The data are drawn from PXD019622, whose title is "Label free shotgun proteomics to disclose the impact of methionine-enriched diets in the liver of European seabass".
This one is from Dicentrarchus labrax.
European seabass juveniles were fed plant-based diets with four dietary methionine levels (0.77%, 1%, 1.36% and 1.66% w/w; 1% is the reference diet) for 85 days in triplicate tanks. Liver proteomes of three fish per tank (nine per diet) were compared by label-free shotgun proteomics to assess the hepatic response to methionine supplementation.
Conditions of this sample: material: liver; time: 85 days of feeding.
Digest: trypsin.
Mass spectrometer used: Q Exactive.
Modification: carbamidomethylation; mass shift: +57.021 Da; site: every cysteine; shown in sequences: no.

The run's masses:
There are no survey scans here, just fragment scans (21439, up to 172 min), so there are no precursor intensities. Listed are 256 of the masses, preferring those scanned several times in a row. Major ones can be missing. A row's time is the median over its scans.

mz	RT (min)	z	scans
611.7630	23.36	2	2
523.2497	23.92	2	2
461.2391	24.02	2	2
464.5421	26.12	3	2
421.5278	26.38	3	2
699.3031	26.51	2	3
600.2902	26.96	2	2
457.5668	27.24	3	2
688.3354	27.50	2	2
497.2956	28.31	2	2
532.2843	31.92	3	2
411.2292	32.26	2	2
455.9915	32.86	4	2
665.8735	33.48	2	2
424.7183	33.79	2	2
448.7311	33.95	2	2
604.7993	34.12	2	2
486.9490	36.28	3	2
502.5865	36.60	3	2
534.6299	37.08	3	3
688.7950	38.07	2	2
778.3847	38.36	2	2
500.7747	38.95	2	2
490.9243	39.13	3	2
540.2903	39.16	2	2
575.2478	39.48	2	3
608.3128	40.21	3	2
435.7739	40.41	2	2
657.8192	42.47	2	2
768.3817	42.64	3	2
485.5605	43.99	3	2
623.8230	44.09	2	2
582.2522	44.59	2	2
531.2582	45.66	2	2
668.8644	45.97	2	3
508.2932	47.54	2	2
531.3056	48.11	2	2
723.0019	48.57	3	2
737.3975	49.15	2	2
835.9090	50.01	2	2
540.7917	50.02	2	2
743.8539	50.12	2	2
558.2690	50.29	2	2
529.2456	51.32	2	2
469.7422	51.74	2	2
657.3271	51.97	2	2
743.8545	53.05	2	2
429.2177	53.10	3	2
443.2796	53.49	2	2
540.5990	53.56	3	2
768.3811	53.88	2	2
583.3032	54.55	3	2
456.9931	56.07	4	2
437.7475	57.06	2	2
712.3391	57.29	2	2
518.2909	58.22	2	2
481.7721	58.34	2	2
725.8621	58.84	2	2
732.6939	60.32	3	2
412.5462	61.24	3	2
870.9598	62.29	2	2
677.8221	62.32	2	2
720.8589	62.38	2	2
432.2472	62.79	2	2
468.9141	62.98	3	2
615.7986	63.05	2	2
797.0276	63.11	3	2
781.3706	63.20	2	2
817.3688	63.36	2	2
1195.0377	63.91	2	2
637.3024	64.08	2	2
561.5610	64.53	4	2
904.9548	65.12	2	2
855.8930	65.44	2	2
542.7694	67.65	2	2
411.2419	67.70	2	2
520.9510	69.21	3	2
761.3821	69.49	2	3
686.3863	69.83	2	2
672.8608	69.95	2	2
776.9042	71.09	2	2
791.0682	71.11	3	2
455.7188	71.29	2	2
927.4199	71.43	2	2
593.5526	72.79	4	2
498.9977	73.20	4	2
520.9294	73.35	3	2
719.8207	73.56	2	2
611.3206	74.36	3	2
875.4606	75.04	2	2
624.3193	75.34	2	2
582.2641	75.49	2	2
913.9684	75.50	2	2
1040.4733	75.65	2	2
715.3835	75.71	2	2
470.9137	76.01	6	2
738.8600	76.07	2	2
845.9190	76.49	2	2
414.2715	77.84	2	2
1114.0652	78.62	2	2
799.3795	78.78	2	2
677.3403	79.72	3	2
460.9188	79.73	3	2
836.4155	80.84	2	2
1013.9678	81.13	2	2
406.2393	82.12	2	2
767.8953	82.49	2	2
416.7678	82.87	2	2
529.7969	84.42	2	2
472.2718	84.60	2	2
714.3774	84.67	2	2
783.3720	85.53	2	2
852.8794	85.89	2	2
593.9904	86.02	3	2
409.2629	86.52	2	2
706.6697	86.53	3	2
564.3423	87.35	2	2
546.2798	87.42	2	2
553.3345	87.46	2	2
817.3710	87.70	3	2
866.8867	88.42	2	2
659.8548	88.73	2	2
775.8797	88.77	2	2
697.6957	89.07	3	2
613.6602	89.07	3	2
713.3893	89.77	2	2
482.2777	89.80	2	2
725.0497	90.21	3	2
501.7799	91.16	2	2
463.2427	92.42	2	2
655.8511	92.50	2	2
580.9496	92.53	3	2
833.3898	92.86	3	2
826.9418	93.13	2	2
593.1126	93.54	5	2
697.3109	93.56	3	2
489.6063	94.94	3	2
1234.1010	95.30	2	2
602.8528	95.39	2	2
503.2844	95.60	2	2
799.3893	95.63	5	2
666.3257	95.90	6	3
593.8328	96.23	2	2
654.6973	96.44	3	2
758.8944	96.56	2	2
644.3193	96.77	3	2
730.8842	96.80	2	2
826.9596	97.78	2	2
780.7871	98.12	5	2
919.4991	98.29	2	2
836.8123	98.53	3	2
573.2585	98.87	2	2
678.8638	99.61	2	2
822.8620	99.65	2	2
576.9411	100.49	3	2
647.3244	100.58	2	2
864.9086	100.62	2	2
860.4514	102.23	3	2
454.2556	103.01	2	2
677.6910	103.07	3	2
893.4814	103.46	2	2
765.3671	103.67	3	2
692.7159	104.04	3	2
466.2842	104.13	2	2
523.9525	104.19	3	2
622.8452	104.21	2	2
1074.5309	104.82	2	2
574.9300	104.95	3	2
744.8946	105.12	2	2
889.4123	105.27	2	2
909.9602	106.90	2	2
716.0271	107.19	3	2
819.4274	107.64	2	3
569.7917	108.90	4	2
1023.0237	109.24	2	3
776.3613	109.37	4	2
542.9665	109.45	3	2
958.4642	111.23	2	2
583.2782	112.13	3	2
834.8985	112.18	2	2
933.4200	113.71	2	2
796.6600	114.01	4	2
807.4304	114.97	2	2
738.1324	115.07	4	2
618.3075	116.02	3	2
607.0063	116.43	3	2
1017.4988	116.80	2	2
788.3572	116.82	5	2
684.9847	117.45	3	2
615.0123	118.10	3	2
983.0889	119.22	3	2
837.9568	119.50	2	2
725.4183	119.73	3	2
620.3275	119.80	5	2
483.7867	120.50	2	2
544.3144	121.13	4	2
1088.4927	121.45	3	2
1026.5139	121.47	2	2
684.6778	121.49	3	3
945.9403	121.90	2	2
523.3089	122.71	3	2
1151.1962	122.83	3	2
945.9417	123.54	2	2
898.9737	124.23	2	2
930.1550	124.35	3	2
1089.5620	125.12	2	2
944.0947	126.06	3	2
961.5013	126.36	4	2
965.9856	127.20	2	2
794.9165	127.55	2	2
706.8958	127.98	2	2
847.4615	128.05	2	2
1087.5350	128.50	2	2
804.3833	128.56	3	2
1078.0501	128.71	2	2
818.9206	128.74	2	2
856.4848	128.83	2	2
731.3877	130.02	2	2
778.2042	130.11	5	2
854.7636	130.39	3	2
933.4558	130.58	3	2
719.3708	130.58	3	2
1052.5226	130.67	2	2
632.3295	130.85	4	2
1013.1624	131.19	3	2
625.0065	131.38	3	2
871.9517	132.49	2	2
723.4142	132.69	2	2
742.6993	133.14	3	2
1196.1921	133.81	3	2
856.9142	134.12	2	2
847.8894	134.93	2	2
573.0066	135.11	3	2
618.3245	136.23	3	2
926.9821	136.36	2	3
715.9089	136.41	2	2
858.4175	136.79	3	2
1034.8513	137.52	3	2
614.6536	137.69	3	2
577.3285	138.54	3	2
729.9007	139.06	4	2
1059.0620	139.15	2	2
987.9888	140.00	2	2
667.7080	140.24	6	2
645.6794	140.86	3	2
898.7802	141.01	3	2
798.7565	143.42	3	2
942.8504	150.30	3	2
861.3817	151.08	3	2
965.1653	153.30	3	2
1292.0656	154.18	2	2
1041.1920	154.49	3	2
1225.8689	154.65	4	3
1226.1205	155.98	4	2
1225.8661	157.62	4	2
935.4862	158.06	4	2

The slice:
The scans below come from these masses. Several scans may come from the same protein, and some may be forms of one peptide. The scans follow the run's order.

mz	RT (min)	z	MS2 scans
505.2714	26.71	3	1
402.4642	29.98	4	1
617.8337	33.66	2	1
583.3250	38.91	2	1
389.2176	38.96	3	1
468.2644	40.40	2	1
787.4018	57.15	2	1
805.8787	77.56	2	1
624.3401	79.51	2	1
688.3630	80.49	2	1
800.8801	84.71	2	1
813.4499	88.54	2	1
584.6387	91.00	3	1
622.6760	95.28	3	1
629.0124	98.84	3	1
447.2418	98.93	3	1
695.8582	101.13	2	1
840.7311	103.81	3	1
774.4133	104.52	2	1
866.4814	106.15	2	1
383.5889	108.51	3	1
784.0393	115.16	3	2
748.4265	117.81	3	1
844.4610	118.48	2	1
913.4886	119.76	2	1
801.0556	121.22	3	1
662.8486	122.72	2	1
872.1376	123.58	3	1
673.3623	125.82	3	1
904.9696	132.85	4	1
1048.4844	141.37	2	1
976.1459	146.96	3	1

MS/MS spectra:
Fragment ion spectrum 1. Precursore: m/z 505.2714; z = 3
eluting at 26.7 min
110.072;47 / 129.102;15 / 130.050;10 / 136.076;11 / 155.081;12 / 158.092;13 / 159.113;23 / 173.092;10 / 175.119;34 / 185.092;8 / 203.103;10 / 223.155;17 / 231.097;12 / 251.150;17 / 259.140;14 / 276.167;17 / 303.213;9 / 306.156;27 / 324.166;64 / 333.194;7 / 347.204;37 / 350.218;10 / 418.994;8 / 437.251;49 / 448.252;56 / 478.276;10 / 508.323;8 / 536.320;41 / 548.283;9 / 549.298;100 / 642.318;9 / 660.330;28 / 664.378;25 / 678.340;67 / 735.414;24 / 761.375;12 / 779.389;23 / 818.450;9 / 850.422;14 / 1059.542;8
Identified fragments:
m/z 110.072: imm H
m/z 155.081: int(AT-18)
m/z 158.092: y1-17
m/z 159.113: a2
m/z 173.092: int(AT)
m/z 175.119: y1
m/z 185.092: int(TT-18)
m/z 203.103: int(TT)
m/z 223.155: int(HI-28)
m/z 231.097: int(TE)
m/z 251.150: int(HI)
m/z 259.140: y2-17
m/z 276.167: y2
m/z 306.156: b3-18
m/z 324.166: b3
m/z 347.204: y3
m/z 350.218: int(VHI)
m/z 437.251: b4
m/z 448.252: y4
m/z 478.276: int(HIVQ)
m/z 508.323: a5
m/z 536.320: b5
m/z 549.298: y5
m/z 660.330: y6-18
m/z 664.378: b6
m/z 678.340: y6
m/z 735.414: b7
m/z 761.375: y7-18
m/z 779.389: y7
m/z 818.450: b8-18
m/z 850.422: y8
m/z 1059.542: y10-18
ID: SVHIVQATETTATR
Estimated probability: 0.99

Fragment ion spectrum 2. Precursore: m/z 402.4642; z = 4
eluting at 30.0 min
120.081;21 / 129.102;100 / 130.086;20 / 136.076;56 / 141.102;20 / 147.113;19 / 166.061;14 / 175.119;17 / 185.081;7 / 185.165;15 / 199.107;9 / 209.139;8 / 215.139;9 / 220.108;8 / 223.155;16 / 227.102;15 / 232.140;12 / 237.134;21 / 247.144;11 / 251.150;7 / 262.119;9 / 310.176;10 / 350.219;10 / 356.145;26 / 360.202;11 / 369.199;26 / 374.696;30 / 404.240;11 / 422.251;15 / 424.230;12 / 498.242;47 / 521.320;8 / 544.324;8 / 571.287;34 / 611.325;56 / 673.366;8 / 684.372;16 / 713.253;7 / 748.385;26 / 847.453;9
Identified fragments:
m/z 136.076: imm Y
m/z 175.119: y1
m/z 232.140: y2
m/z 350.219: int(IVH)
m/z 356.145: int(PEE)
m/z 369.199: y3
m/z 374.696: y6(2+)
m/z 424.230: y7(2+)
m/z 498.242: y4
m/z 611.325: y5
m/z 748.385: y6
m/z 847.453: y7
ID: KYPEEIVHIEHGR
Estimated probability: 0.99

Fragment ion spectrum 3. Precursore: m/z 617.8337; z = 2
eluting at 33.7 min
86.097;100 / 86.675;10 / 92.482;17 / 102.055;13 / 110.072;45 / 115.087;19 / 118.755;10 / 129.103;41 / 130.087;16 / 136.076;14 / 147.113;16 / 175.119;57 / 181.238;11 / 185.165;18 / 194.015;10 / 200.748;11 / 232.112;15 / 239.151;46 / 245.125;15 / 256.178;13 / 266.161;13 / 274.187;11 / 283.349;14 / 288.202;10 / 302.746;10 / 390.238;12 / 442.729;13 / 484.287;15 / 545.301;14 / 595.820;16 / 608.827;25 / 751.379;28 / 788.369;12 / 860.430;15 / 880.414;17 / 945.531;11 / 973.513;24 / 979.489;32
Identified fragments:
m/z 86.097: imm L/I
m/z 102.055: imm E
m/z 175.119: y1
m/z 239.151: b2-17
m/z 245.125: y2-17
m/z 256.178: b2
m/z 484.287: b4
m/z 608.827: p-18(2+)
m/z 751.379: y7
m/z 860.430: b8
m/z 880.414: y8
m/z 973.513: b9
m/z 979.489: y9
ID: VRVEMSTGLSR
Estimated probability: 0.99

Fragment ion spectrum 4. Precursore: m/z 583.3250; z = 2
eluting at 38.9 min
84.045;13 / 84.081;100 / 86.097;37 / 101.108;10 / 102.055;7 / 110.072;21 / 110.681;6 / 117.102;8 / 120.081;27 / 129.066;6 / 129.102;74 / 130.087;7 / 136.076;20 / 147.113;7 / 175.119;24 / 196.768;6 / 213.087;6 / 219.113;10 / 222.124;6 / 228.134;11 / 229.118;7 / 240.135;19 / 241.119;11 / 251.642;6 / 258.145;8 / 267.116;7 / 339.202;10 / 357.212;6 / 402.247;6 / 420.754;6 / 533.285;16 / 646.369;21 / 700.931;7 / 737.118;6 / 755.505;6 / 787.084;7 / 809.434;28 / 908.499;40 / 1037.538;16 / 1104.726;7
Identified fragments:
m/z 84.045: imm E-18
m/z 84.081: imm K-17
m/z 86.097: imm L/I
m/z 101.108: a1
m/z 102.055: imm E
m/z 136.076: imm Y
m/z 175.119: y1
m/z 228.134: int(QV)
m/z 229.118: int(EV)
m/z 240.135: b2-18
m/z 241.119: b2-17
m/z 258.145: b2
m/z 339.202: b3-18
m/z 357.212: b3
m/z 402.247: y3
m/z 533.285: y4
m/z 646.369: y5
m/z 809.434: y6
m/z 908.499: y7
m/z 1037.538: y8
ID: KEVYIMQVR
Estimated probability: 0.99

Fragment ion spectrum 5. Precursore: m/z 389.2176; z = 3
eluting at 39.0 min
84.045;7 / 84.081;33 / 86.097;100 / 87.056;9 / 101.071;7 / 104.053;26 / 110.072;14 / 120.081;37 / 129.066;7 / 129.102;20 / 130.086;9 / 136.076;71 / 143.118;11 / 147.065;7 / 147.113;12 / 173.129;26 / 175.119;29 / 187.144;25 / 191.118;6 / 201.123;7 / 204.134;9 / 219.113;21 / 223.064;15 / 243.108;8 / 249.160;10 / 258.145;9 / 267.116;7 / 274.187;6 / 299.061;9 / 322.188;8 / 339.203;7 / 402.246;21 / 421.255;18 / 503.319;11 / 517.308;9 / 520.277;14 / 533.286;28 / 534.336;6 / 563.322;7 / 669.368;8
Same neutral mass as scan 4, in a different charge state and at about the same time. Recurring here: scan 4's b2, y1, y3 and y4.
Identified fragments:
m/z 84.045: imm E-18
m/z 84.081: imm K-17
m/z 86.097: imm L/I
m/z 101.071: imm Q
m/z 104.053: imm M
m/z 136.076: imm Y
m/z 175.119: y1
m/z 258.145: b2
m/z 274.187: y2
m/z 339.203: b3-18
m/z 402.246: y3
m/z 520.277: b4
m/z 533.286: y4
ID: KEVYIMQVR
Estimated probability: 0.99

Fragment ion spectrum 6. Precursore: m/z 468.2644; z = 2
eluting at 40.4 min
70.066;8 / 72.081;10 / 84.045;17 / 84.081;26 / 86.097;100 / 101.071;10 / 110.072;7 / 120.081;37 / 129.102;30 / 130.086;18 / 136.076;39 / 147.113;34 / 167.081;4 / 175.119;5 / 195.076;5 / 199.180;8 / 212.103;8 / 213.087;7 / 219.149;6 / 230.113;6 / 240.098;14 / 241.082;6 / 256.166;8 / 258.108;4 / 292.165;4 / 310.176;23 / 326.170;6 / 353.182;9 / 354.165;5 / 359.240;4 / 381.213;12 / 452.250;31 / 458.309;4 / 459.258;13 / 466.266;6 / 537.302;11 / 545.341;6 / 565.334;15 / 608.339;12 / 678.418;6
Identified fragments:
m/z 84.045: imm E-18
m/z 84.081: imm K-17
m/z 86.097: imm L/I
m/z 101.071: a1
m/z 129.102: y1-18
m/z 130.086: y1-17
m/z 136.076: imm Y
m/z 147.113: y1
m/z 230.113: a2
m/z 240.098: b2-18
m/z 241.082: b2-17
m/z 256.166: int(IAA)
m/z 258.108: b2
m/z 292.165: y2-18
m/z 310.176: y2
m/z 353.182: b3-18
m/z 354.165: b3-17
m/z 381.213: y3
m/z 452.250: y4
m/z 459.258: p-18(2+)
m/z 466.266: b4-18
m/z 537.302: b5-18
m/z 565.334: y5
m/z 608.339: b6-18
m/z 678.418: y6
ID: QEIIAAYK
Estimated probability: 0.99

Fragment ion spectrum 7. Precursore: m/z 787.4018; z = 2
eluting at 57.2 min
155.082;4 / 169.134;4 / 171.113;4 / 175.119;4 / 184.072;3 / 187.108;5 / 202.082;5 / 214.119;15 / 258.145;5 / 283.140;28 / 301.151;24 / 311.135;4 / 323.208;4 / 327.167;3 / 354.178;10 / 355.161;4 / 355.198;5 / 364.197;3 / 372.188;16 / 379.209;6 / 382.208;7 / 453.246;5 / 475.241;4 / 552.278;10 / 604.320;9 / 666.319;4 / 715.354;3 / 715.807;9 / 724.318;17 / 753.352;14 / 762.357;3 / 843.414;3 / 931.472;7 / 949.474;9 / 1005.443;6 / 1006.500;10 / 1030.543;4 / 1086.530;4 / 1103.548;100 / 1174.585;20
Identified fragments:
m/z 155.082: int(PG)
m/z 171.113: int(VA)
m/z 175.119: y1
m/z 184.072: int(NS-18)
m/z 187.108: int(SV)
m/z 202.082: int(NS)
m/z 214.119: b2
m/z 258.145: int(SVA)
m/z 283.140: b3-18
m/z 301.151: b3
m/z 355.198: int(SVAP)
m/z 372.188: int(NSVA)
m/z 379.209: y3
m/z 382.208: b4-18
m/z 453.246: b5-18
m/z 475.241: y9(2+)
m/z 552.278: y11(2+)
m/z 666.319: y6
m/z 753.352: y7
m/z 931.472: y9-18
m/z 949.474: y9
m/z 1006.500: y10
m/z 1086.530: y11-17
m/z 1103.548: y11
m/z 1174.585: y12
ID: VNSVAPGPVSGTEGFR
Estimated probability: 0.99

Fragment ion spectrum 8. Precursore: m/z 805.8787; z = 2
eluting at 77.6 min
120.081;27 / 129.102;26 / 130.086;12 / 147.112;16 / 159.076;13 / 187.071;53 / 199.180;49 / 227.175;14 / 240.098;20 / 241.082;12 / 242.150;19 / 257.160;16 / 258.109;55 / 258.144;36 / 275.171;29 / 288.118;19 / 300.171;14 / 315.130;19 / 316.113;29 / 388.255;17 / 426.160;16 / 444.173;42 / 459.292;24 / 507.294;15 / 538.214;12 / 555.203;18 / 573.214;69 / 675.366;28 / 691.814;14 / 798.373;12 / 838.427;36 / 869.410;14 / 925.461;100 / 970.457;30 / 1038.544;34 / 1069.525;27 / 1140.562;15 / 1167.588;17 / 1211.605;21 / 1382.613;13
Identified fragments:
m/z 129.102: y1-18
m/z 130.086: y1-17
m/z 147.112: y1
m/z 159.076: a2
m/z 187.071: b2
m/z 240.098: int(EQ-18)
m/z 242.150: int(IQ)
m/z 257.160: y2-18
m/z 258.109: int(EQ)
m/z 258.144: y2-17
m/z 275.171: y2
m/z 288.118: a3
m/z 315.130: int(GEQ)
m/z 316.113: b3
m/z 388.255: y3
m/z 426.160: b4-18
m/z 444.173: b4
m/z 459.292: y4
m/z 555.203: b5-18
m/z 573.214: b5
m/z 675.366: y6
m/z 838.427: y7
m/z 925.461: y8
m/z 1038.544: y9
m/z 1167.588: y10
ID: (ac)-SGEQEISYSEAIQK
Estimated probability: 0.99

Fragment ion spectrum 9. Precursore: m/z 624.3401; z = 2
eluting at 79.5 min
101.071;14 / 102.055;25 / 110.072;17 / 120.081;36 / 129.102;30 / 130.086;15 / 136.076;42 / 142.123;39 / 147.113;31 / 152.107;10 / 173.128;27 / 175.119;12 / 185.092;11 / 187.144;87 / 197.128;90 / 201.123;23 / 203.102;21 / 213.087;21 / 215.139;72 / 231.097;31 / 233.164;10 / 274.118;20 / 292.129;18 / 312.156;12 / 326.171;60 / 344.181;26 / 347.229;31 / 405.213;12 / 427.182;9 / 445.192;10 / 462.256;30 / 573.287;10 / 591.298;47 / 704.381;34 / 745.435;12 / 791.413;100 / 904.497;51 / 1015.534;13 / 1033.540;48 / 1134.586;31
Identified fragments:
m/z 102.055: imm E
m/z 129.102: y1-18
m/z 130.086: y1-17
m/z 147.113: y1
m/z 173.128: int(LS-28)
m/z 187.144: a2
m/z 197.128: b2-18
m/z 201.123: int(LS)
m/z 203.102: int(TE-28)
m/z 213.087: int(TE-18)
m/z 215.139: b2
m/z 231.097: int(TE)
m/z 326.171: b3-18
m/z 344.181: b3
m/z 347.229: y3
m/z 445.192: int(SIED)
m/z 462.256: y4
m/z 573.287: y5-18
m/z 591.298: y5
m/z 704.381: y6
m/z 791.413: y7
m/z 904.497: y8
m/z 1015.534: y9-18
m/z 1033.540: y9
m/z 1134.586: y10
ID: ITELSIEDSIK
Estimated probability: 0.99

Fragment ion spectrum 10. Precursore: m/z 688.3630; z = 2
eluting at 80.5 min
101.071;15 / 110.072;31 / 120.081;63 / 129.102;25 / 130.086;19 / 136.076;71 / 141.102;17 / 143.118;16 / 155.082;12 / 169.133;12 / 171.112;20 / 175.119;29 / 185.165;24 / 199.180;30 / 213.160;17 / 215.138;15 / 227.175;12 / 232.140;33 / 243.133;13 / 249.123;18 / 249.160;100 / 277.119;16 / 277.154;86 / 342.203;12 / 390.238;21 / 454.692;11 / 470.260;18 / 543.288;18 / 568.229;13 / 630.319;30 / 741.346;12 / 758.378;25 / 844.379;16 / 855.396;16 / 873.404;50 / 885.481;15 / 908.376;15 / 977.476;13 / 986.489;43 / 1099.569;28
Identified fragments:
m/z 101.071: imm Q
m/z 136.076: imm Y
m/z 175.119: y1
m/z 199.180: int(II-28)
m/z 227.175: int(II)
m/z 232.140: y2
m/z 249.160: a2
m/z 277.154: b2
m/z 342.203: int(ILD)
m/z 390.238: b3
m/z 470.260: int(ILDQ)
m/z 543.288: y5
m/z 630.319: y6
m/z 741.346: y7-17
m/z 758.378: y7
m/z 855.396: y8-18
m/z 873.404: y8
m/z 986.489: y9
m/z 1099.569: y10
ID: YIILDQSPVDGR
Estimated probability: 0.99

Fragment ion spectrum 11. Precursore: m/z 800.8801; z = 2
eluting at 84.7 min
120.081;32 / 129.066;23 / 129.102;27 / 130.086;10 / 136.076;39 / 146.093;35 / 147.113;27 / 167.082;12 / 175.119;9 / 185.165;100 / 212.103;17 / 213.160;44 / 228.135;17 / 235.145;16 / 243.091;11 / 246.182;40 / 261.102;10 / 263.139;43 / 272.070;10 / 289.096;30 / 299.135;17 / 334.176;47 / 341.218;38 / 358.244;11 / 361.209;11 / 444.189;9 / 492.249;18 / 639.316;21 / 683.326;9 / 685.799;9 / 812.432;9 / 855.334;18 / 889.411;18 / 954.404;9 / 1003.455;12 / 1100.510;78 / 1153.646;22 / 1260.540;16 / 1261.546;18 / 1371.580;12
Identified fragments:
m/z 120.081: imm F
m/z 129.102: y1-18
m/z 130.086: y1-17
m/z 136.076: imm Y
m/z 147.113: y1
m/z 185.165: a2
m/z 212.103: int(PN)
m/z 213.160: b2
m/z 228.135: int(VQ)
m/z 246.182: y2
m/z 261.102: int(QC-28)
m/z 289.096: int(QC)
m/z 299.135: int(PNS)
m/z 341.218: b3
m/z 361.209: y3
m/z 492.249: y4
m/z 639.316: y5
m/z 685.799: y11-18(2+)
m/z 889.411: y7
m/z 1003.455: y8
m/z 1100.510: y9
m/z 1260.540: y10
m/z 1261.546: y10+i
m/z 1371.580: y11-17
ID: LVQCPNSYFMDVK
Estimated probability: 0.99

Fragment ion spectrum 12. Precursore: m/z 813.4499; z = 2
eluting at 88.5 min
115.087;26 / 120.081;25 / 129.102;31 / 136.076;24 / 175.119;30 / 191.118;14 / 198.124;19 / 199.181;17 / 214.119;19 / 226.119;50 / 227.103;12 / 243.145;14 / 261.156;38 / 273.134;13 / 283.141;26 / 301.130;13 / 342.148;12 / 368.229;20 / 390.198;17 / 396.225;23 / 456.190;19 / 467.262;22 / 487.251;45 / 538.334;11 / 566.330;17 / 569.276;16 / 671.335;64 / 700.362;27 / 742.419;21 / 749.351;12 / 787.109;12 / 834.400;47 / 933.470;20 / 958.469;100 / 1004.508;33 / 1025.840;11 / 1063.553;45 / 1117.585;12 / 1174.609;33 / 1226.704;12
Identified fragments:
m/z 129.102: y1-18
m/z 136.076: imm Y
m/z 199.181: a2
m/z 243.145: y2-18
m/z 261.156: y2
m/z 283.141: int(PQG)
m/z 390.198: y3
m/z 396.225: int(LPQG)
m/z 467.262: int(PQGLA)
m/z 487.251: y4
m/z 566.330: int(PQGLAV)
m/z 671.335: y6
m/z 700.362: y13(2+)
m/z 834.400: y7
m/z 933.470: y8
m/z 1004.508: y9
m/z 1117.585: y10
m/z 1174.609: y11
ID: LLPQGLAVYPSPENK
Estimated probability: 0.99

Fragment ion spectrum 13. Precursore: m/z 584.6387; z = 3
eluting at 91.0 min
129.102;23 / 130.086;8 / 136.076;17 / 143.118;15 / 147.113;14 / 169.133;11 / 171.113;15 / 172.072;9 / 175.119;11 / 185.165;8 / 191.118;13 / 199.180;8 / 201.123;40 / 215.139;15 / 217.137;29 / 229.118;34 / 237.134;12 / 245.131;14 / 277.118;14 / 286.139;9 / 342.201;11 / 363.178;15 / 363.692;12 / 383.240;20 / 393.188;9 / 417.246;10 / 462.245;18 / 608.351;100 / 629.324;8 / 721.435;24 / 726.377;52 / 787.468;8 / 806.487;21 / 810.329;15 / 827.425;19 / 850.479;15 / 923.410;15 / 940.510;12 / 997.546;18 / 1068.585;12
Identified fragments:
m/z 129.102: y1-18
m/z 130.086: y1-17
m/z 147.113: y1
m/z 172.072: b2
m/z 286.139: int(DLG)
m/z 363.178: int(PQH)
m/z 383.240: y3
m/z 462.245: int(PQHV)
m/z 608.351: y5
m/z 721.435: y6
m/z 850.479: y7
m/z 997.546: y8
m/z 1068.585: y9
ID: NGNDLGLAFEIPQHVK
Estimated probability: 0.99
Probably co-isolated: DILTPPDLER, charge 2, m/z 584.81; its peaks: y1 175.119, b2 229.118, b3 342.201, y3 417.246, y5 629.324, y6 726.377, y7 827.425, y8 940.510

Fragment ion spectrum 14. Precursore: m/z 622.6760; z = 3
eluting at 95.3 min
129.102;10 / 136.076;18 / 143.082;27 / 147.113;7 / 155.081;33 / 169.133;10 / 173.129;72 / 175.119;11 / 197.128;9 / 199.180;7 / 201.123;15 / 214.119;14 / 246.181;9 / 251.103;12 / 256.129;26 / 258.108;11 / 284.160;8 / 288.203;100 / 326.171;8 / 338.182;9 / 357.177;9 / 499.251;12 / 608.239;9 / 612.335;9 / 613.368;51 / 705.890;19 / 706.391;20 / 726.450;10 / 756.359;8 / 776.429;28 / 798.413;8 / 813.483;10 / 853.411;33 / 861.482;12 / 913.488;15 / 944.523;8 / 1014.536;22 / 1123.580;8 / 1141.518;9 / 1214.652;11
Identified fragments:
m/z 136.076: imm Y
m/z 155.081: int(PG)
m/z 169.133: int(PV-28)
m/z 173.129: a2
m/z 175.119: y1
m/z 197.128: int(PV)
m/z 201.123: b2
m/z 256.129: int(PGT)
m/z 284.160: int(PVS)
m/z 288.203: y2
m/z 326.171: int(PID)
m/z 613.368: y5
m/z 705.890: y12(2+)
m/z 706.391: y12(2+)+i
m/z 776.429: y6
m/z 913.488: y7
m/z 1014.536: y8
m/z 1214.652: y10
ID: SLPGTPVSITHYPIDLR
Estimated probability: 0.99
Probably co-isolated: AAAADVILSSNPSYMEVK, charge 3, m/z 622.65; its peaks: b2 143.082, y1 147.113, b3 214.119, y2 246.181, b6 499.251, b7 612.335, y6 756.359, y7 853.411, y10 1141.518

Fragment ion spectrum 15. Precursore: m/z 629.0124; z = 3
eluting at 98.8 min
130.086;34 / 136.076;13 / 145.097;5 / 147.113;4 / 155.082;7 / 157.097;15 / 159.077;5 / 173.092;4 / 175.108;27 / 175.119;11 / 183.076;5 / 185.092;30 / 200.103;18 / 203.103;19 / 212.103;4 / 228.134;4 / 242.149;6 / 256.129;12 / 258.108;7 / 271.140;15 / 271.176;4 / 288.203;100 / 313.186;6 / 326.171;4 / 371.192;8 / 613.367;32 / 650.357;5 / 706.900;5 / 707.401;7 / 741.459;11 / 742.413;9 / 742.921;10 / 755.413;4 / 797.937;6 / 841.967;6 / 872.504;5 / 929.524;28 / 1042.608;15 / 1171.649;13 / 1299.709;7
Identified fragments:
m/z 145.097: int(TA-28)
m/z 155.082: int(TA-18)
m/z 173.092: int(TA)
m/z 175.108: a2
m/z 175.119: y1
m/z 185.092: b2-18
m/z 200.103: int(AQ)
m/z 203.103: b2
m/z 242.149: int(LQ)
m/z 256.129: b3-18
m/z 258.108: int(QE)
m/z 271.140: int(AQA)
m/z 271.176: y2-17
m/z 288.203: y2
m/z 313.186: int(QAL)
m/z 326.171: int(PLD)
m/z 371.192: int(LQE)
m/z 613.367: y5
m/z 650.357: y11(2+)
m/z 706.900: y12(2+)
m/z 707.401: y12(2+)+i
m/z 741.459: y6
m/z 742.413: y13(2+)
m/z 742.921: y13(2+)+i
m/z 797.937: y14-17(2+)
m/z 841.967: y15(2+)
m/z 872.504: y7
m/z 929.524: y8
m/z 1042.608: y9
m/z 1171.649: y10
m/z 1299.709: y11
ID: TTAQALQELGMKPLDLR
Estimated probability: 0.99

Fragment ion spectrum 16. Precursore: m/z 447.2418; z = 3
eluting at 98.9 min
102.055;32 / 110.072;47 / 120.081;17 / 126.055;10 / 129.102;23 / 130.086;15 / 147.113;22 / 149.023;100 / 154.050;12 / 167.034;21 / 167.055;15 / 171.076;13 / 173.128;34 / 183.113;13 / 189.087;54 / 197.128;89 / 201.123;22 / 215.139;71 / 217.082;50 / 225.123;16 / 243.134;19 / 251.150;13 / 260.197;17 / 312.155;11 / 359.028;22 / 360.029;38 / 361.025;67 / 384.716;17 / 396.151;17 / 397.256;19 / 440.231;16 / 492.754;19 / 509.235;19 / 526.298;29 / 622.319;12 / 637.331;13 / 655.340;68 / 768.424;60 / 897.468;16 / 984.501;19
Identified fragments:
m/z 102.055: a1
m/z 110.072: imm H
m/z 129.102: y1-18
m/z 130.086: y1-17
m/z 147.113: y1
m/z 173.128: int(LS-28)
m/z 183.113: int(LS-18)
m/z 189.087: int(SE-28)
m/z 201.123: int(LS)
m/z 215.139: a2
m/z 217.082: int(SE)
m/z 225.123: b2-18
m/z 243.134: b2
m/z 251.150: int(HL)
m/z 260.197: y2
m/z 384.716: y6(2+)
m/z 396.151: int(EEH)
m/z 397.256: y3
m/z 440.231: y7-18(2+)
m/z 492.754: y8(2+)
m/z 509.235: int(IEEH)
m/z 526.298: y4
m/z 637.331: y5-18
m/z 655.340: y5
m/z 768.424: y6
m/z 897.468: y7
m/z 984.501: y8
ID: ELLSEIEEHLK
Estimated probability: 0.99

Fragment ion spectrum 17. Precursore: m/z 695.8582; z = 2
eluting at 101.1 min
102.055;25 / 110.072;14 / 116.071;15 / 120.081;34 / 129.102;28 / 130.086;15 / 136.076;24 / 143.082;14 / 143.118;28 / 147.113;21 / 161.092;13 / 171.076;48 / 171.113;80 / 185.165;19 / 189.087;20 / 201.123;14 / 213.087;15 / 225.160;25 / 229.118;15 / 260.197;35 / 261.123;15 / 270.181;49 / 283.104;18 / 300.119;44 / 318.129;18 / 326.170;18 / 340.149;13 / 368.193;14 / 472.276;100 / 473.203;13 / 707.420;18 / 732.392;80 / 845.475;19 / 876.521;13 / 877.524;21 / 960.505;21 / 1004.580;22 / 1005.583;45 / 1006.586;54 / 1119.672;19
Identified fragments:
m/z 102.055: imm E
m/z 129.102: y1-18
m/z 130.086: y1-17
m/z 136.076: imm Y
m/z 147.113: y1
m/z 161.092: a2
m/z 171.076: b2-18
m/z 189.087: b2
m/z 201.123: int(LD-28)
m/z 213.087: int(PD)
m/z 229.118: int(LD)
m/z 260.197: y2
m/z 261.123: int(PY)
m/z 300.119: b3-18
m/z 318.129: b3
m/z 326.170: int(DLP)
m/z 472.276: y4
m/z 473.203: int(PYPD)
m/z 732.392: y6
m/z 845.475: y7
m/z 960.505: y8
ID: STELDLPYPDLK
Estimated probability: 0.99

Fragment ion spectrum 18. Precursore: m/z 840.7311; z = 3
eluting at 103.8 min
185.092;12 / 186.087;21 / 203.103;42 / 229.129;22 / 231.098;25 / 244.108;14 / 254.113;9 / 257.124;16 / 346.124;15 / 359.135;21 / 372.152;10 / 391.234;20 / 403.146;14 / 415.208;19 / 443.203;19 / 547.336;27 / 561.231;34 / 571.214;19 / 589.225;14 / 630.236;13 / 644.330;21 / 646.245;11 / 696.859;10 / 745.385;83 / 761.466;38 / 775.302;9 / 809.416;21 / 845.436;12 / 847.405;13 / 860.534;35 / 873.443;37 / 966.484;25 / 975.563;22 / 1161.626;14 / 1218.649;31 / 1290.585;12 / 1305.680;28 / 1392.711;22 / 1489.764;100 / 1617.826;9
Identified fragments:
m/z 185.092: int(PS)
m/z 186.087: int(GAG)
m/z 203.103: a2
m/z 231.098: b2
m/z 244.108: int(GW)
m/z 257.124: int(GAGA)
m/z 346.124: b3
m/z 359.135: int(DGW)
m/z 391.234: y3
m/z 403.146: b4
m/z 547.336: y4
m/z 561.231: a5
m/z 571.214: b5-18
m/z 589.225: b5
m/z 696.859: y13(2+)
m/z 745.385: y14(2+)
m/z 761.466: y6
m/z 775.302: b6
m/z 809.416: y16(2+)
m/z 860.534: y7
m/z 873.443: y18(2+)
m/z 966.484: y19(2+)
m/z 975.563: y8
m/z 1161.626: y10
m/z 1218.649: y11
m/z 1305.680: y12
m/z 1392.711: y13
m/z 1489.764: y14
m/z 1617.826: y16
ID: TEDGWWGAGAPSSGGEDVTIRPFK
Estimated probability: 0.99

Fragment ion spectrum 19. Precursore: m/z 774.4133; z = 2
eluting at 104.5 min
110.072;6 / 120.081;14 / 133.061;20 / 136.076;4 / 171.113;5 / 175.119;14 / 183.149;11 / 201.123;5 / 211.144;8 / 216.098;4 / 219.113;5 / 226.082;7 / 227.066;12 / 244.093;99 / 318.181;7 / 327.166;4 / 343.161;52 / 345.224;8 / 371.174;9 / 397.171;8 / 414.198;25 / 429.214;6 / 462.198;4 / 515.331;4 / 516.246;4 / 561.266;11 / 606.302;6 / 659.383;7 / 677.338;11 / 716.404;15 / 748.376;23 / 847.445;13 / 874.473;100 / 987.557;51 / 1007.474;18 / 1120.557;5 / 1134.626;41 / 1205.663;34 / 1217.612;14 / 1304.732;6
Identified fragments:
m/z 120.081: imm F
m/z 171.113: int(VA)
m/z 175.119: y1
m/z 216.098: a2
m/z 219.113: int(AF)
m/z 226.082: b2-18
m/z 227.066: b2-17
m/z 244.093: b2
m/z 318.181: int(VAF)
m/z 343.161: b3
m/z 345.224: y3
m/z 397.171: b4-17
m/z 414.198: b4
m/z 515.331: y5
m/z 561.266: b5
m/z 659.383: y7
m/z 716.404: y8
m/z 874.473: y10
m/z 987.557: y11
m/z 1134.626: y12
m/z 1205.663: y13
m/z 1304.732: y14
ID: DQVAFITGGGSGIGLR
Estimated probability: 0.99
Probably co-isolated: LSMPLCVAATAMQR, charge 2, m/z 774.89; its peaks: b2 201.123, b4 429.214, y5 606.302, y6 677.338, y7 748.376, y8 847.445, y9 1007.474, y10 1120.557, y11 1217.612

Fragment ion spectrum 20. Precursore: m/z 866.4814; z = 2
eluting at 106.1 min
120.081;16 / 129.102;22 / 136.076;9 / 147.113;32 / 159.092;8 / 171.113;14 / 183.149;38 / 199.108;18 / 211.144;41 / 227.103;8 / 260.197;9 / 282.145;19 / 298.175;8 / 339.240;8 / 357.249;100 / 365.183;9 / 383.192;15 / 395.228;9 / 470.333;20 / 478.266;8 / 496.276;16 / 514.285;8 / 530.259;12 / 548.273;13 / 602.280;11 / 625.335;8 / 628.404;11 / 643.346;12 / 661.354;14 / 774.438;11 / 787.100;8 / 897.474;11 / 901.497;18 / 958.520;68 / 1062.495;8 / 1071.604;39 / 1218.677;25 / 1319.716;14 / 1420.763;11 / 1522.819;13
Identified fragments:
m/z 120.081: imm F
m/z 129.102: y1-18
m/z 147.113: y1
m/z 171.113: int(IG)
m/z 183.149: a2
m/z 199.108: int(PT)
m/z 211.144: b2
m/z 260.197: y2
m/z 339.240: y3-18
m/z 357.249: y3
m/z 395.228: b4-18
m/z 470.333: y4
m/z 496.276: b5-18
m/z 514.285: b5
m/z 548.273: int(PTTTF)
m/z 628.404: y6
m/z 643.346: b6-18
m/z 661.354: b6
m/z 774.438: b7
m/z 901.497: y9
m/z 958.520: y10
m/z 1071.604: y11
m/z 1218.677: y12
m/z 1319.716: y13
m/z 1420.763: y14
ID: LPTTTFIGGSESALPLK
Estimated probability: 0.99

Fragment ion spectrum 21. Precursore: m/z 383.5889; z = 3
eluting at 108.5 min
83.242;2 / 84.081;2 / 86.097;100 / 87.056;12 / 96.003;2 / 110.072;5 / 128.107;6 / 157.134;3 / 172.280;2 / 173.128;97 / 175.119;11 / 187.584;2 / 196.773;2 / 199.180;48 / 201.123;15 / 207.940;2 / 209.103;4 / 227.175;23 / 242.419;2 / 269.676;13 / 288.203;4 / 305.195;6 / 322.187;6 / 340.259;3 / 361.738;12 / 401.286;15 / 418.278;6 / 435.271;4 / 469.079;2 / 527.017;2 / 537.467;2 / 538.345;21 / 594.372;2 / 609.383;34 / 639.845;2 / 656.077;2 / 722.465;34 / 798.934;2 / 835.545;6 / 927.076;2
Identified fragments:
m/z 86.097: imm L/I
m/z 110.072: imm H
m/z 173.128: a2
m/z 175.119: y1
m/z 199.180: int(LL-28)
m/z 201.123: b2
m/z 209.103: int(AH)
m/z 227.175: int(LL)
m/z 269.676: y4(2+)
m/z 288.203: y2
m/z 305.195: y5(2+)
m/z 322.187: int(LAH)
m/z 340.259: int(LLL)
m/z 361.738: y6(2+)
m/z 401.286: y3
m/z 418.278: y7(2+)
m/z 435.271: int(LLAH)
m/z 538.345: y4
m/z 609.383: y5
m/z 722.465: y6
m/z 835.545: y7
ID: SLLLLAHLIR
Estimated probability: 0.99

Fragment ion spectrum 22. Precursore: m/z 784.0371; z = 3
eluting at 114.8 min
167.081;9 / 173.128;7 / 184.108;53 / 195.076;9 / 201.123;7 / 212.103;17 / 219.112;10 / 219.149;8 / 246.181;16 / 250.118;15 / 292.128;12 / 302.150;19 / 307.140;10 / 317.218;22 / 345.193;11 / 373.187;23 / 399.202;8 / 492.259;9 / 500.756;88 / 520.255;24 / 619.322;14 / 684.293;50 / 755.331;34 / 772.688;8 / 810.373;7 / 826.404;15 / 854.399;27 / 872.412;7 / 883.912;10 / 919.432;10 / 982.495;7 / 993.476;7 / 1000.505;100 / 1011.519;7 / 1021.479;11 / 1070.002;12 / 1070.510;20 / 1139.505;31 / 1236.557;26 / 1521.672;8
Identified fragments:
m/z 184.108: a2
m/z 195.076: b2-17
m/z 212.103: b2
m/z 219.112: int(FA)
m/z 246.181: y2
m/z 292.128: b3-17
m/z 302.150: int(PGF)
m/z 317.218: y3
m/z 373.187: int(PGFA)
m/z 399.202: int(PPGF)
m/z 500.756: y9(2+)
m/z 520.255: int(PGFAF)
m/z 619.322: int(PGFAFV)
m/z 684.293: int(PRDAED)
m/z 810.373: y14(2+)
m/z 883.912: y15(2+)
m/z 919.432: y16(2+)
m/z 982.495: y9-18
m/z 1000.505: y9
m/z 1021.479: y18(2+)
m/z 1070.002: y19(2+)
m/z 1070.510: y19(2+)+i
ID: NPPGFAFVEFEDPRDAEDAVK
Estimated probability: 0.90

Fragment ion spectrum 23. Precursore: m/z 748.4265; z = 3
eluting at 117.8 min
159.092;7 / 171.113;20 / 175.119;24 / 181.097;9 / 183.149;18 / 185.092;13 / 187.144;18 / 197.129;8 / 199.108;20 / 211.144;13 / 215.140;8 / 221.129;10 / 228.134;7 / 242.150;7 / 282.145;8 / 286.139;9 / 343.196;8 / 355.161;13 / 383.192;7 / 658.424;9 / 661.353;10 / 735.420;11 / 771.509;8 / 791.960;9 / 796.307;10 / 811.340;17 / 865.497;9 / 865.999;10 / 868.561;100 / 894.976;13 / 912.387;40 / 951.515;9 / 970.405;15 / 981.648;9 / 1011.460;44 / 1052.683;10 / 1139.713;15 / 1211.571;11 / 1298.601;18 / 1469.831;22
Relative to scan 20, the neutral mass is about 511.31 Da heavier. Recurring here: that scan's b2 and b6. Shifted by that mass: that scan's y1 to 658.424 (y5 here), y2 to 771.509 (y6 here), y3 to 868.561 (y7 here), y4 to 981.648 (y8 here), y6 to 1139.713 (y10 here).
Identified fragments:
m/z 171.113: int(IG)
m/z 175.119: y1
m/z 181.097: int(PT-18)
m/z 183.149: a2
m/z 199.108: int(PT)
m/z 211.144: b2
m/z 228.134: int(IGG)
m/z 658.424: y5
m/z 661.353: b6
m/z 735.420: y14(2+)
m/z 771.509: y6
m/z 791.960: y15(2+)
m/z 865.497: y16(2+)
m/z 865.999: y16(2+)+i
m/z 868.561: y7
m/z 981.648: y8
m/z 1052.683: y9
m/z 1139.713: y10
m/z 1469.831: y14
ID: LPTTTFIGGSESALPLKEIIR
Estimated probability: 0.99

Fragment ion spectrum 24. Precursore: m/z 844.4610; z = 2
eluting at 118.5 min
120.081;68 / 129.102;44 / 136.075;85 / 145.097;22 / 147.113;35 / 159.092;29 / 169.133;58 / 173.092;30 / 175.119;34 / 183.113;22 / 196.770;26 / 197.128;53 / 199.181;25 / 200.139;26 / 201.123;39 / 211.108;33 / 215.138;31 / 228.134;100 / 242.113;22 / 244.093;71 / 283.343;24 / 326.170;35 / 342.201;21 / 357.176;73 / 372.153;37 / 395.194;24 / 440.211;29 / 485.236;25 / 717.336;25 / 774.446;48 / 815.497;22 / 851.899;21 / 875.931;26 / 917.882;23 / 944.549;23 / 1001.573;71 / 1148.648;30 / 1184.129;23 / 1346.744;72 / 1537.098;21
Identified fragments:
m/z 120.081: imm F
m/z 175.119: y1
m/z 200.139: a2
m/z 211.108: b2-17
m/z 228.134: b2
m/z 774.446: y8
m/z 944.549: y10
m/z 1001.573: y11
m/z 1148.648: y12
m/z 1346.744: y14
ID: NLNPTFGGLGASLTGLR
Estimated probability: 0.90

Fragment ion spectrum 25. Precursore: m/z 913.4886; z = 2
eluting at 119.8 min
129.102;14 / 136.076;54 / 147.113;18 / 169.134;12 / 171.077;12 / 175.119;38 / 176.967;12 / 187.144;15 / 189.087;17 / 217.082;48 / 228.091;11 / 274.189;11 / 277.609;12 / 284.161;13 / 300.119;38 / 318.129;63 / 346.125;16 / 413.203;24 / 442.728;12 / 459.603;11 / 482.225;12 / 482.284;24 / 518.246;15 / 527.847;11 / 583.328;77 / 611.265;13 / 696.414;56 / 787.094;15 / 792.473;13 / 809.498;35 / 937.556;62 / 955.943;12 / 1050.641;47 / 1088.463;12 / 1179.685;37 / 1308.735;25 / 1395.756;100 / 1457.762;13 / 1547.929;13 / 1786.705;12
Identified fragments:
m/z 175.119: y1
m/z 189.087: a2
m/z 217.082: b2
m/z 274.189: y2
m/z 300.119: b3-18
m/z 318.129: b3
m/z 346.125: int(SEE)
m/z 413.203: b4-18
m/z 482.284: y4
m/z 518.246: b5
m/z 583.328: y5
m/z 696.414: y6
m/z 792.473: y7-17
m/z 809.498: y7
m/z 937.556: y8
m/z 1050.641: y9
m/z 1179.685: y10
m/z 1308.735: y11
m/z 1395.756: y12
ID: SETLSEELQLITHAVR
Estimated probability: 0.99

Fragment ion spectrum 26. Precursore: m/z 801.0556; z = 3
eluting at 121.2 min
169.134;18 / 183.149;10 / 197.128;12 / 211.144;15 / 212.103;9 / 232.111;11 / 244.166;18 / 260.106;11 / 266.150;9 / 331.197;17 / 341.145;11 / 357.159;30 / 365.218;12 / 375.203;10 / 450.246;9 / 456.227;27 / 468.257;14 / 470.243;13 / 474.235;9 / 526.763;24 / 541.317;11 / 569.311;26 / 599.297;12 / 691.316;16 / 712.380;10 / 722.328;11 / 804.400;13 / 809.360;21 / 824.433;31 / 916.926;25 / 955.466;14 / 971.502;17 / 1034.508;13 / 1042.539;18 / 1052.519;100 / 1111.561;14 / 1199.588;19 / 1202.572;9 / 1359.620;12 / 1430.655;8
Identified fragments:
m/z 169.134: int(PV-28)
m/z 183.149: a2
m/z 197.128: int(PV)
m/z 211.144: b2
m/z 212.103: int(PN)
m/z 232.111: int(VC-28)
m/z 244.166: y2
m/z 260.106: int(VC)
m/z 331.197: y3
m/z 341.145: int(PNE)
m/z 357.159: int(PVC)
m/z 450.246: y4-18
m/z 456.227: int(PVCV)
m/z 468.257: y4
m/z 470.243: b4
m/z 474.235: int(PTGFA)
m/z 526.763: y9(2+)
m/z 541.317: a5
m/z 569.311: b5
m/z 599.297: y5
m/z 712.380: y6
m/z 722.328: int(PNELMH)
m/z 809.360: y14-17(2+)
m/z 824.433: b8
m/z 916.926: y16(2+)
m/z 955.466: y8
m/z 971.502: b9
m/z 1034.508: y9-18
m/z 1042.539: b10
m/z 1052.519: y9
m/z 1199.588: y10
m/z 1202.572: b11
m/z 1359.620: y11
m/z 1430.655: y12
ID: IPVCVPTGFACFPNELMHSPK
Estimated probability: 0.98

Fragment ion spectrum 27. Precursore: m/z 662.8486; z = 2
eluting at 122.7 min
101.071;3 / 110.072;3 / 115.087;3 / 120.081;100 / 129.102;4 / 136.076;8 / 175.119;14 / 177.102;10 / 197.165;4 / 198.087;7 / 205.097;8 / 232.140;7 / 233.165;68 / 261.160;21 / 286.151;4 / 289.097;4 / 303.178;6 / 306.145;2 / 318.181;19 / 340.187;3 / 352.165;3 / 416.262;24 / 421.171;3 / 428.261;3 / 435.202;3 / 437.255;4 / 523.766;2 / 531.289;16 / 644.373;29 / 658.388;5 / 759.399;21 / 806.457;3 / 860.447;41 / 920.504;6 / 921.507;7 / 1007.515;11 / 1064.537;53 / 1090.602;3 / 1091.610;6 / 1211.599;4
Identified fragments:
m/z 101.071: imm Q
m/z 120.081: imm F
m/z 175.119: y1
m/z 177.102: int(FG-28)
m/z 205.097: int(FG)
m/z 233.165: a2
m/z 261.160: b2
m/z 286.151: y2-17
m/z 303.178: y2
m/z 306.145: int(GFT)
m/z 318.181: b3
m/z 352.165: int(FGF)
m/z 416.262: y3
m/z 421.171: int(GFTD)
m/z 523.766: y9-18(2+)
m/z 531.289: y4
m/z 644.373: y5
m/z 759.399: y6
m/z 860.447: y7
m/z 1007.515: y8
m/z 1064.537: y9
m/z 1211.599: y10
ID: LFGFTDIDIQR
Estimated probability: 0.99

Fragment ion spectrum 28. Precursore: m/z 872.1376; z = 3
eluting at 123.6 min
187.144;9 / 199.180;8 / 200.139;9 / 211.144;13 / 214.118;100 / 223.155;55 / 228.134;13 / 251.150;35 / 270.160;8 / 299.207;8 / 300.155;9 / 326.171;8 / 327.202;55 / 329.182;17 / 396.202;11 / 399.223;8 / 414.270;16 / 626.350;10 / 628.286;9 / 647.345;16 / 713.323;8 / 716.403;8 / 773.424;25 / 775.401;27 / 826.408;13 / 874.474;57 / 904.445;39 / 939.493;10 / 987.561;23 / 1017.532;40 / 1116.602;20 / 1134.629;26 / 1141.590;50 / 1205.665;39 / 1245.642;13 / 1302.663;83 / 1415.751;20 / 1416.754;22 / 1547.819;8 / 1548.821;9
Against scan 19, this peptide measures about 1066.58 Da heavier. Recurring here: that scan's y8, y10, y11, y12 and y13.
Identified fragments:
m/z 223.155: a2
m/z 228.134: int(GIG)
m/z 251.150: b2
m/z 326.171: int(PDL)
m/z 329.182: int(ITGG)
m/z 396.202: b3-18
m/z 713.323: b6
m/z 716.403: y8
m/z 773.424: y9
m/z 826.408: b7
m/z 874.474: y10
m/z 939.493: b8
m/z 987.561: y11
m/z 1134.629: y12
m/z 1205.665: y13
m/z 1415.751: y15-17
m/z 1416.754: y15-17+i
m/z 1547.819: y16
m/z 1548.821: y16+i
ID: HIYSPDLLKDQVAFITGGGSGIGLR
Estimated probability: 0.90

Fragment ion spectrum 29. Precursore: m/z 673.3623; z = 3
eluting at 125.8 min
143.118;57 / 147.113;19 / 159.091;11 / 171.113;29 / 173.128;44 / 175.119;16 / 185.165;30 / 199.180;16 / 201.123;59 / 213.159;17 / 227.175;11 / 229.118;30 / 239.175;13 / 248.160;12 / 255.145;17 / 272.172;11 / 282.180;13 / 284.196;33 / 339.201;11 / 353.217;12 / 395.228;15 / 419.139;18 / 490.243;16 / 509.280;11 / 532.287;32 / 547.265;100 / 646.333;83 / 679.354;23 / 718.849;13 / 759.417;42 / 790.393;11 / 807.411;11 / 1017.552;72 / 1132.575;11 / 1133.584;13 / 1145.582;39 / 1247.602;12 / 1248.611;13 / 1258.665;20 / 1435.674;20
Identified fragments:
m/z 143.118: a2
m/z 147.113: y1
m/z 171.113: b2
m/z 248.160: y2
m/z 284.196: b3
m/z 339.201: int(PLQ)
m/z 395.228: y3
m/z 419.139: int(STDD)
m/z 509.280: y8(2+)
m/z 532.287: y4
m/z 679.354: y5
m/z 790.393: y6-17
m/z 807.411: y6
m/z 1017.552: y8
m/z 1132.575: y9
m/z 1133.584: y9+i
m/z 1247.602: y10
m/z 1248.611: y10+i
m/z 1435.674: y12
ID: GLIVSLSTDDPLQFHFTK
Estimated probability: 0.90

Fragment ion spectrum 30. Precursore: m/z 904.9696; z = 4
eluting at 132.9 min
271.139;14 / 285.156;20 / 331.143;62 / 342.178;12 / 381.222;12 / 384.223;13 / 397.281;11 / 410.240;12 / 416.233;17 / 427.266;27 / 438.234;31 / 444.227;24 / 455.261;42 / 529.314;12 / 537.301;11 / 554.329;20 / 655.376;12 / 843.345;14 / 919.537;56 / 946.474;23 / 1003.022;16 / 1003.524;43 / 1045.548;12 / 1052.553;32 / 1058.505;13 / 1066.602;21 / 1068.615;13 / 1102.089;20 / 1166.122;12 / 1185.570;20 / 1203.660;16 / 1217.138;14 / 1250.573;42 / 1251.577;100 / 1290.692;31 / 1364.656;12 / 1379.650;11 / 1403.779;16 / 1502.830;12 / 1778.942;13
Identified fragments:
m/z 271.139: int(VGN)
m/z 285.156: int(GNI)
m/z 342.178: b4
m/z 381.222: y3
m/z 384.223: int(VGNI)
m/z 427.266: a5
m/z 438.234: b5-17
m/z 455.261: b5
m/z 537.301: b6-17
m/z 554.329: b6
m/z 655.376: b7
m/z 919.537: y8
m/z 946.474: y16(2+)
m/z 1003.022: y17(2+)
m/z 1052.553: y18(2+)
m/z 1066.602: y9
m/z 1102.089: y19(2+)
m/z 1166.122: y20(2+)
m/z 1185.570: b12
m/z 1203.660: y10
m/z 1290.692: y11
m/z 1403.779: y12
m/z 1502.830: y13
ID: AVGNIVTGTDEQTQVVLNCDVLSHFPNLLTHPK
Estimated probability: 0.99

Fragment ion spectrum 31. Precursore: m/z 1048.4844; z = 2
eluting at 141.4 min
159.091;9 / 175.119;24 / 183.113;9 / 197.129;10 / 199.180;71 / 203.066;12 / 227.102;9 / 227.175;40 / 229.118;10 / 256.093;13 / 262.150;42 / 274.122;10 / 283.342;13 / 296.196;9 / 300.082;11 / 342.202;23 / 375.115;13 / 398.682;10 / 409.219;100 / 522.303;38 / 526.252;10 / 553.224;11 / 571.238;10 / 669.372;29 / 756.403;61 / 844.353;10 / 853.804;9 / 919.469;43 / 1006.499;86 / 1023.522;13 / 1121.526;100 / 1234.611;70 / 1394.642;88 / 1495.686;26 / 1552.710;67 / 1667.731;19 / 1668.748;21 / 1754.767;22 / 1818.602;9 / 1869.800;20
Identified fragments:
m/z 175.119: y1
m/z 199.180: a2
m/z 203.066: int(DS)
m/z 227.175: b2
m/z 229.118: int(LD)
m/z 262.150: y2
m/z 274.122: int(CL)
m/z 342.202: b3
m/z 375.115: int(DSDG)
m/z 409.219: y3
m/z 522.303: y4
m/z 526.252: b5-18
m/z 669.372: y5
m/z 756.403: y6
m/z 844.353: b8-18
m/z 919.469: y7
m/z 1006.499: y8
m/z 1121.526: y9
m/z 1234.611: y10
m/z 1394.642: y11
m/z 1495.686: y12
m/z 1552.710: y13
m/z 1667.731: y14
m/z 1668.748: y14+i
m/z 1754.767: y15
m/z 1869.800: y16
ID: LLDSDGTCLDSYSFIFSR
Estimated probability: 0.99

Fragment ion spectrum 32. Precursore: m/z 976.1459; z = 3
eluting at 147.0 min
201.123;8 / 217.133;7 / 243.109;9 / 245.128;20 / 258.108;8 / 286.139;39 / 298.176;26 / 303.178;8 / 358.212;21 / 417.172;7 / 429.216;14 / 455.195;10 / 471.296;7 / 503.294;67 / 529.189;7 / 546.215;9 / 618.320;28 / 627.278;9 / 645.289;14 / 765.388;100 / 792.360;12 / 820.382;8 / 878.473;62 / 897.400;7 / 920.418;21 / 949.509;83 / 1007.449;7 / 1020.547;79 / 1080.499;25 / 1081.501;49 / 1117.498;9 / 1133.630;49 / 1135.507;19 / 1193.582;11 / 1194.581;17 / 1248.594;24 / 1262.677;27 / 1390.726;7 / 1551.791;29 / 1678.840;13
Identified fragments:
m/z 201.123: int(IS)
m/z 243.109: int(NQ)
m/z 258.108: int(QE)
m/z 298.176: b3
m/z 303.178: y2
m/z 417.172: int(SSNQ)
m/z 429.216: b4
m/z 503.294: y4
m/z 618.320: y5
m/z 627.278: b6-18
m/z 645.289: b6
m/z 765.388: y6
m/z 792.360: b7
m/z 878.473: y7
m/z 920.418: b8
m/z 949.509: y8
m/z 1007.449: b9
m/z 1020.547: y9
m/z 1117.498: b10-18
m/z 1133.630: y10
m/z 1135.507: b10
m/z 1248.594: b11
m/z 1262.677: y11
m/z 1390.726: y12
m/z 1678.840: y15
ID: SPLMSEFQSQISSNQELAAIFDSIQR
Estimated probability: 0.99

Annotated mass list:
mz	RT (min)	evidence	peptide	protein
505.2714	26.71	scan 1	SVHIVQATETTATR	clint1a
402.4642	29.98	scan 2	KYPEEIVHIEHGR	ampd2a
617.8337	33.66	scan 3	VRVEMSTGLSR	srsf7a
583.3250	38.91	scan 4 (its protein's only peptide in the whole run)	KEVYIMQVR	grsf1 (rests on one peptide)
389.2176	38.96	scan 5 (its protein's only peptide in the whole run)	KEVYIMQVR	grsf1 (rests on one peptide)
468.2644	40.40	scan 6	QEIIAAYK	anxa6
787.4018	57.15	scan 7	VNSVAPGPVSGTEGFR	decr2
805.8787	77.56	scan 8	(ac)-SGEQEISYSEAIQK	SULT1C1
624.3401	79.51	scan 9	ITELSIEDSIK	anxa6
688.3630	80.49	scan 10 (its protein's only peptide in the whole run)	YIILDQSPVDGR	TBC1 domain family member 15 (A0A8C4I7T9) (rests on one peptide)
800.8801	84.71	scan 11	LVQCPNSYFMDVK	40S ribosomal protein S27 (A0A8C4GQ96)
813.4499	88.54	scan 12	LLPQGLAVYPSPENK	mrpl9
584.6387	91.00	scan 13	NGNDLGLAFEIPQHVK	ddx1
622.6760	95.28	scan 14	SLPGTPVSITHYPIDLR	ampd2a
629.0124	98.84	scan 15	TTAQALQELGMKPLDLR	ampd2a
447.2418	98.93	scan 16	ELLSEIEEHLK	ddx1
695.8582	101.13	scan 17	STELDLPYPDLK	ampd2a
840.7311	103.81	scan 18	TEDGWWGAGAPSSGGEDVTIRPFK	ephx1
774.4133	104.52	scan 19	DQVAFITGGGSGIGLR	decr2
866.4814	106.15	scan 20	LPTTTFIGGSESALPLK	ogdha
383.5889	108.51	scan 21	SLLLLAHLIR	clint1a
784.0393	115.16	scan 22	NPPGFAFVEFEDPRDAEDAVK	srsf7a
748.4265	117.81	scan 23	LPTTTFIGGSESALPLKEIIR	ogdha
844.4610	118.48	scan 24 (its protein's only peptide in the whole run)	NLNPTFGGLGASLTGLR	usp8 (rests on one peptide)
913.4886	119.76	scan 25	SETLSEELQLITHAVR	ampd2a
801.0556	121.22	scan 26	IPVCVPTGFACFPNELMHSPK	ephx1
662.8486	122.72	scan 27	LFGFTDIDIQR	ephx1
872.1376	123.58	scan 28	HIYSPDLLKDQVAFITGGGSGIGLR	decr2
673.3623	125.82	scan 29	GLIVSLSTDDPLQFHFTK	ampd2a
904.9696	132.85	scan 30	AVGNIVTGTDEQTQVVLNCDVLSHFPNLLTHPK	a variant or close relative of Importin subunit alpha (A0A8P4G1M5)
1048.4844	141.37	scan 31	LLDSDGTCLDSYSFIFSR	RETB1
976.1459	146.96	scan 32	SPLMSEFQSQISSNQELAAIFDSIQR	cand1

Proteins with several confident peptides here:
- Scans 1 and 21: 2 peptides of Clathrin interactor 1a (clint1a, A0A8C4DP94). These scans cover residues 151-160 and 333-346 of its 697 residues.
- Scans 2, 14, 15, 17, 25 and 29: 6 peptides of AMP deaminase (ampd2a, A0A8C4I0F2). These scans cover residues 166-182, 332-348, 409-420, 507-519, 823-840 and 911-926 of its 948 residues.
- Scans 3 and 22: 2 peptides of Splicing factor, arginine/serine-rich 7 (srsf7a, A0A8C4HK35). These scans cover residues 50-70 and 82-92 of its 255 residues.
- Scans 6 and 9: 2 peptides of Annexin (anxa6, A0A8C4HR28). These scans cover residues 56-63 and 221-231 of its 691 residues.
- Scans 7, 19 and 28: 3 peptides of Peroxisomal 2,4-dienoyl-CoA reductase [(3E)-enoyl-CoA-producing] (decr2, A0A8C4GJ35). These scans cover residues 26-50 and 210-225 of its 300 residues.
- Scans 13 and 16: 2 peptides of ATP-dependent RNA helicase (ddx1, A0A8C4F2C2). These scans cover residues 208-223 and 657-667 of its 740 residues.
- Scans 18, 26 and 27: 3 peptides of Epoxide hydrolase (ephx1, A0A8P4KJD3). These scans cover residues 29-52, 270-280 and 388-408 of its 455 residues.
- Scans 20 and 23: 2 peptides of 2-oxoglutarate dehydrogenase complex component E1 (ogdha, A0A8C4HMG1). These scans cover residues 194-214 of its 1028 residues.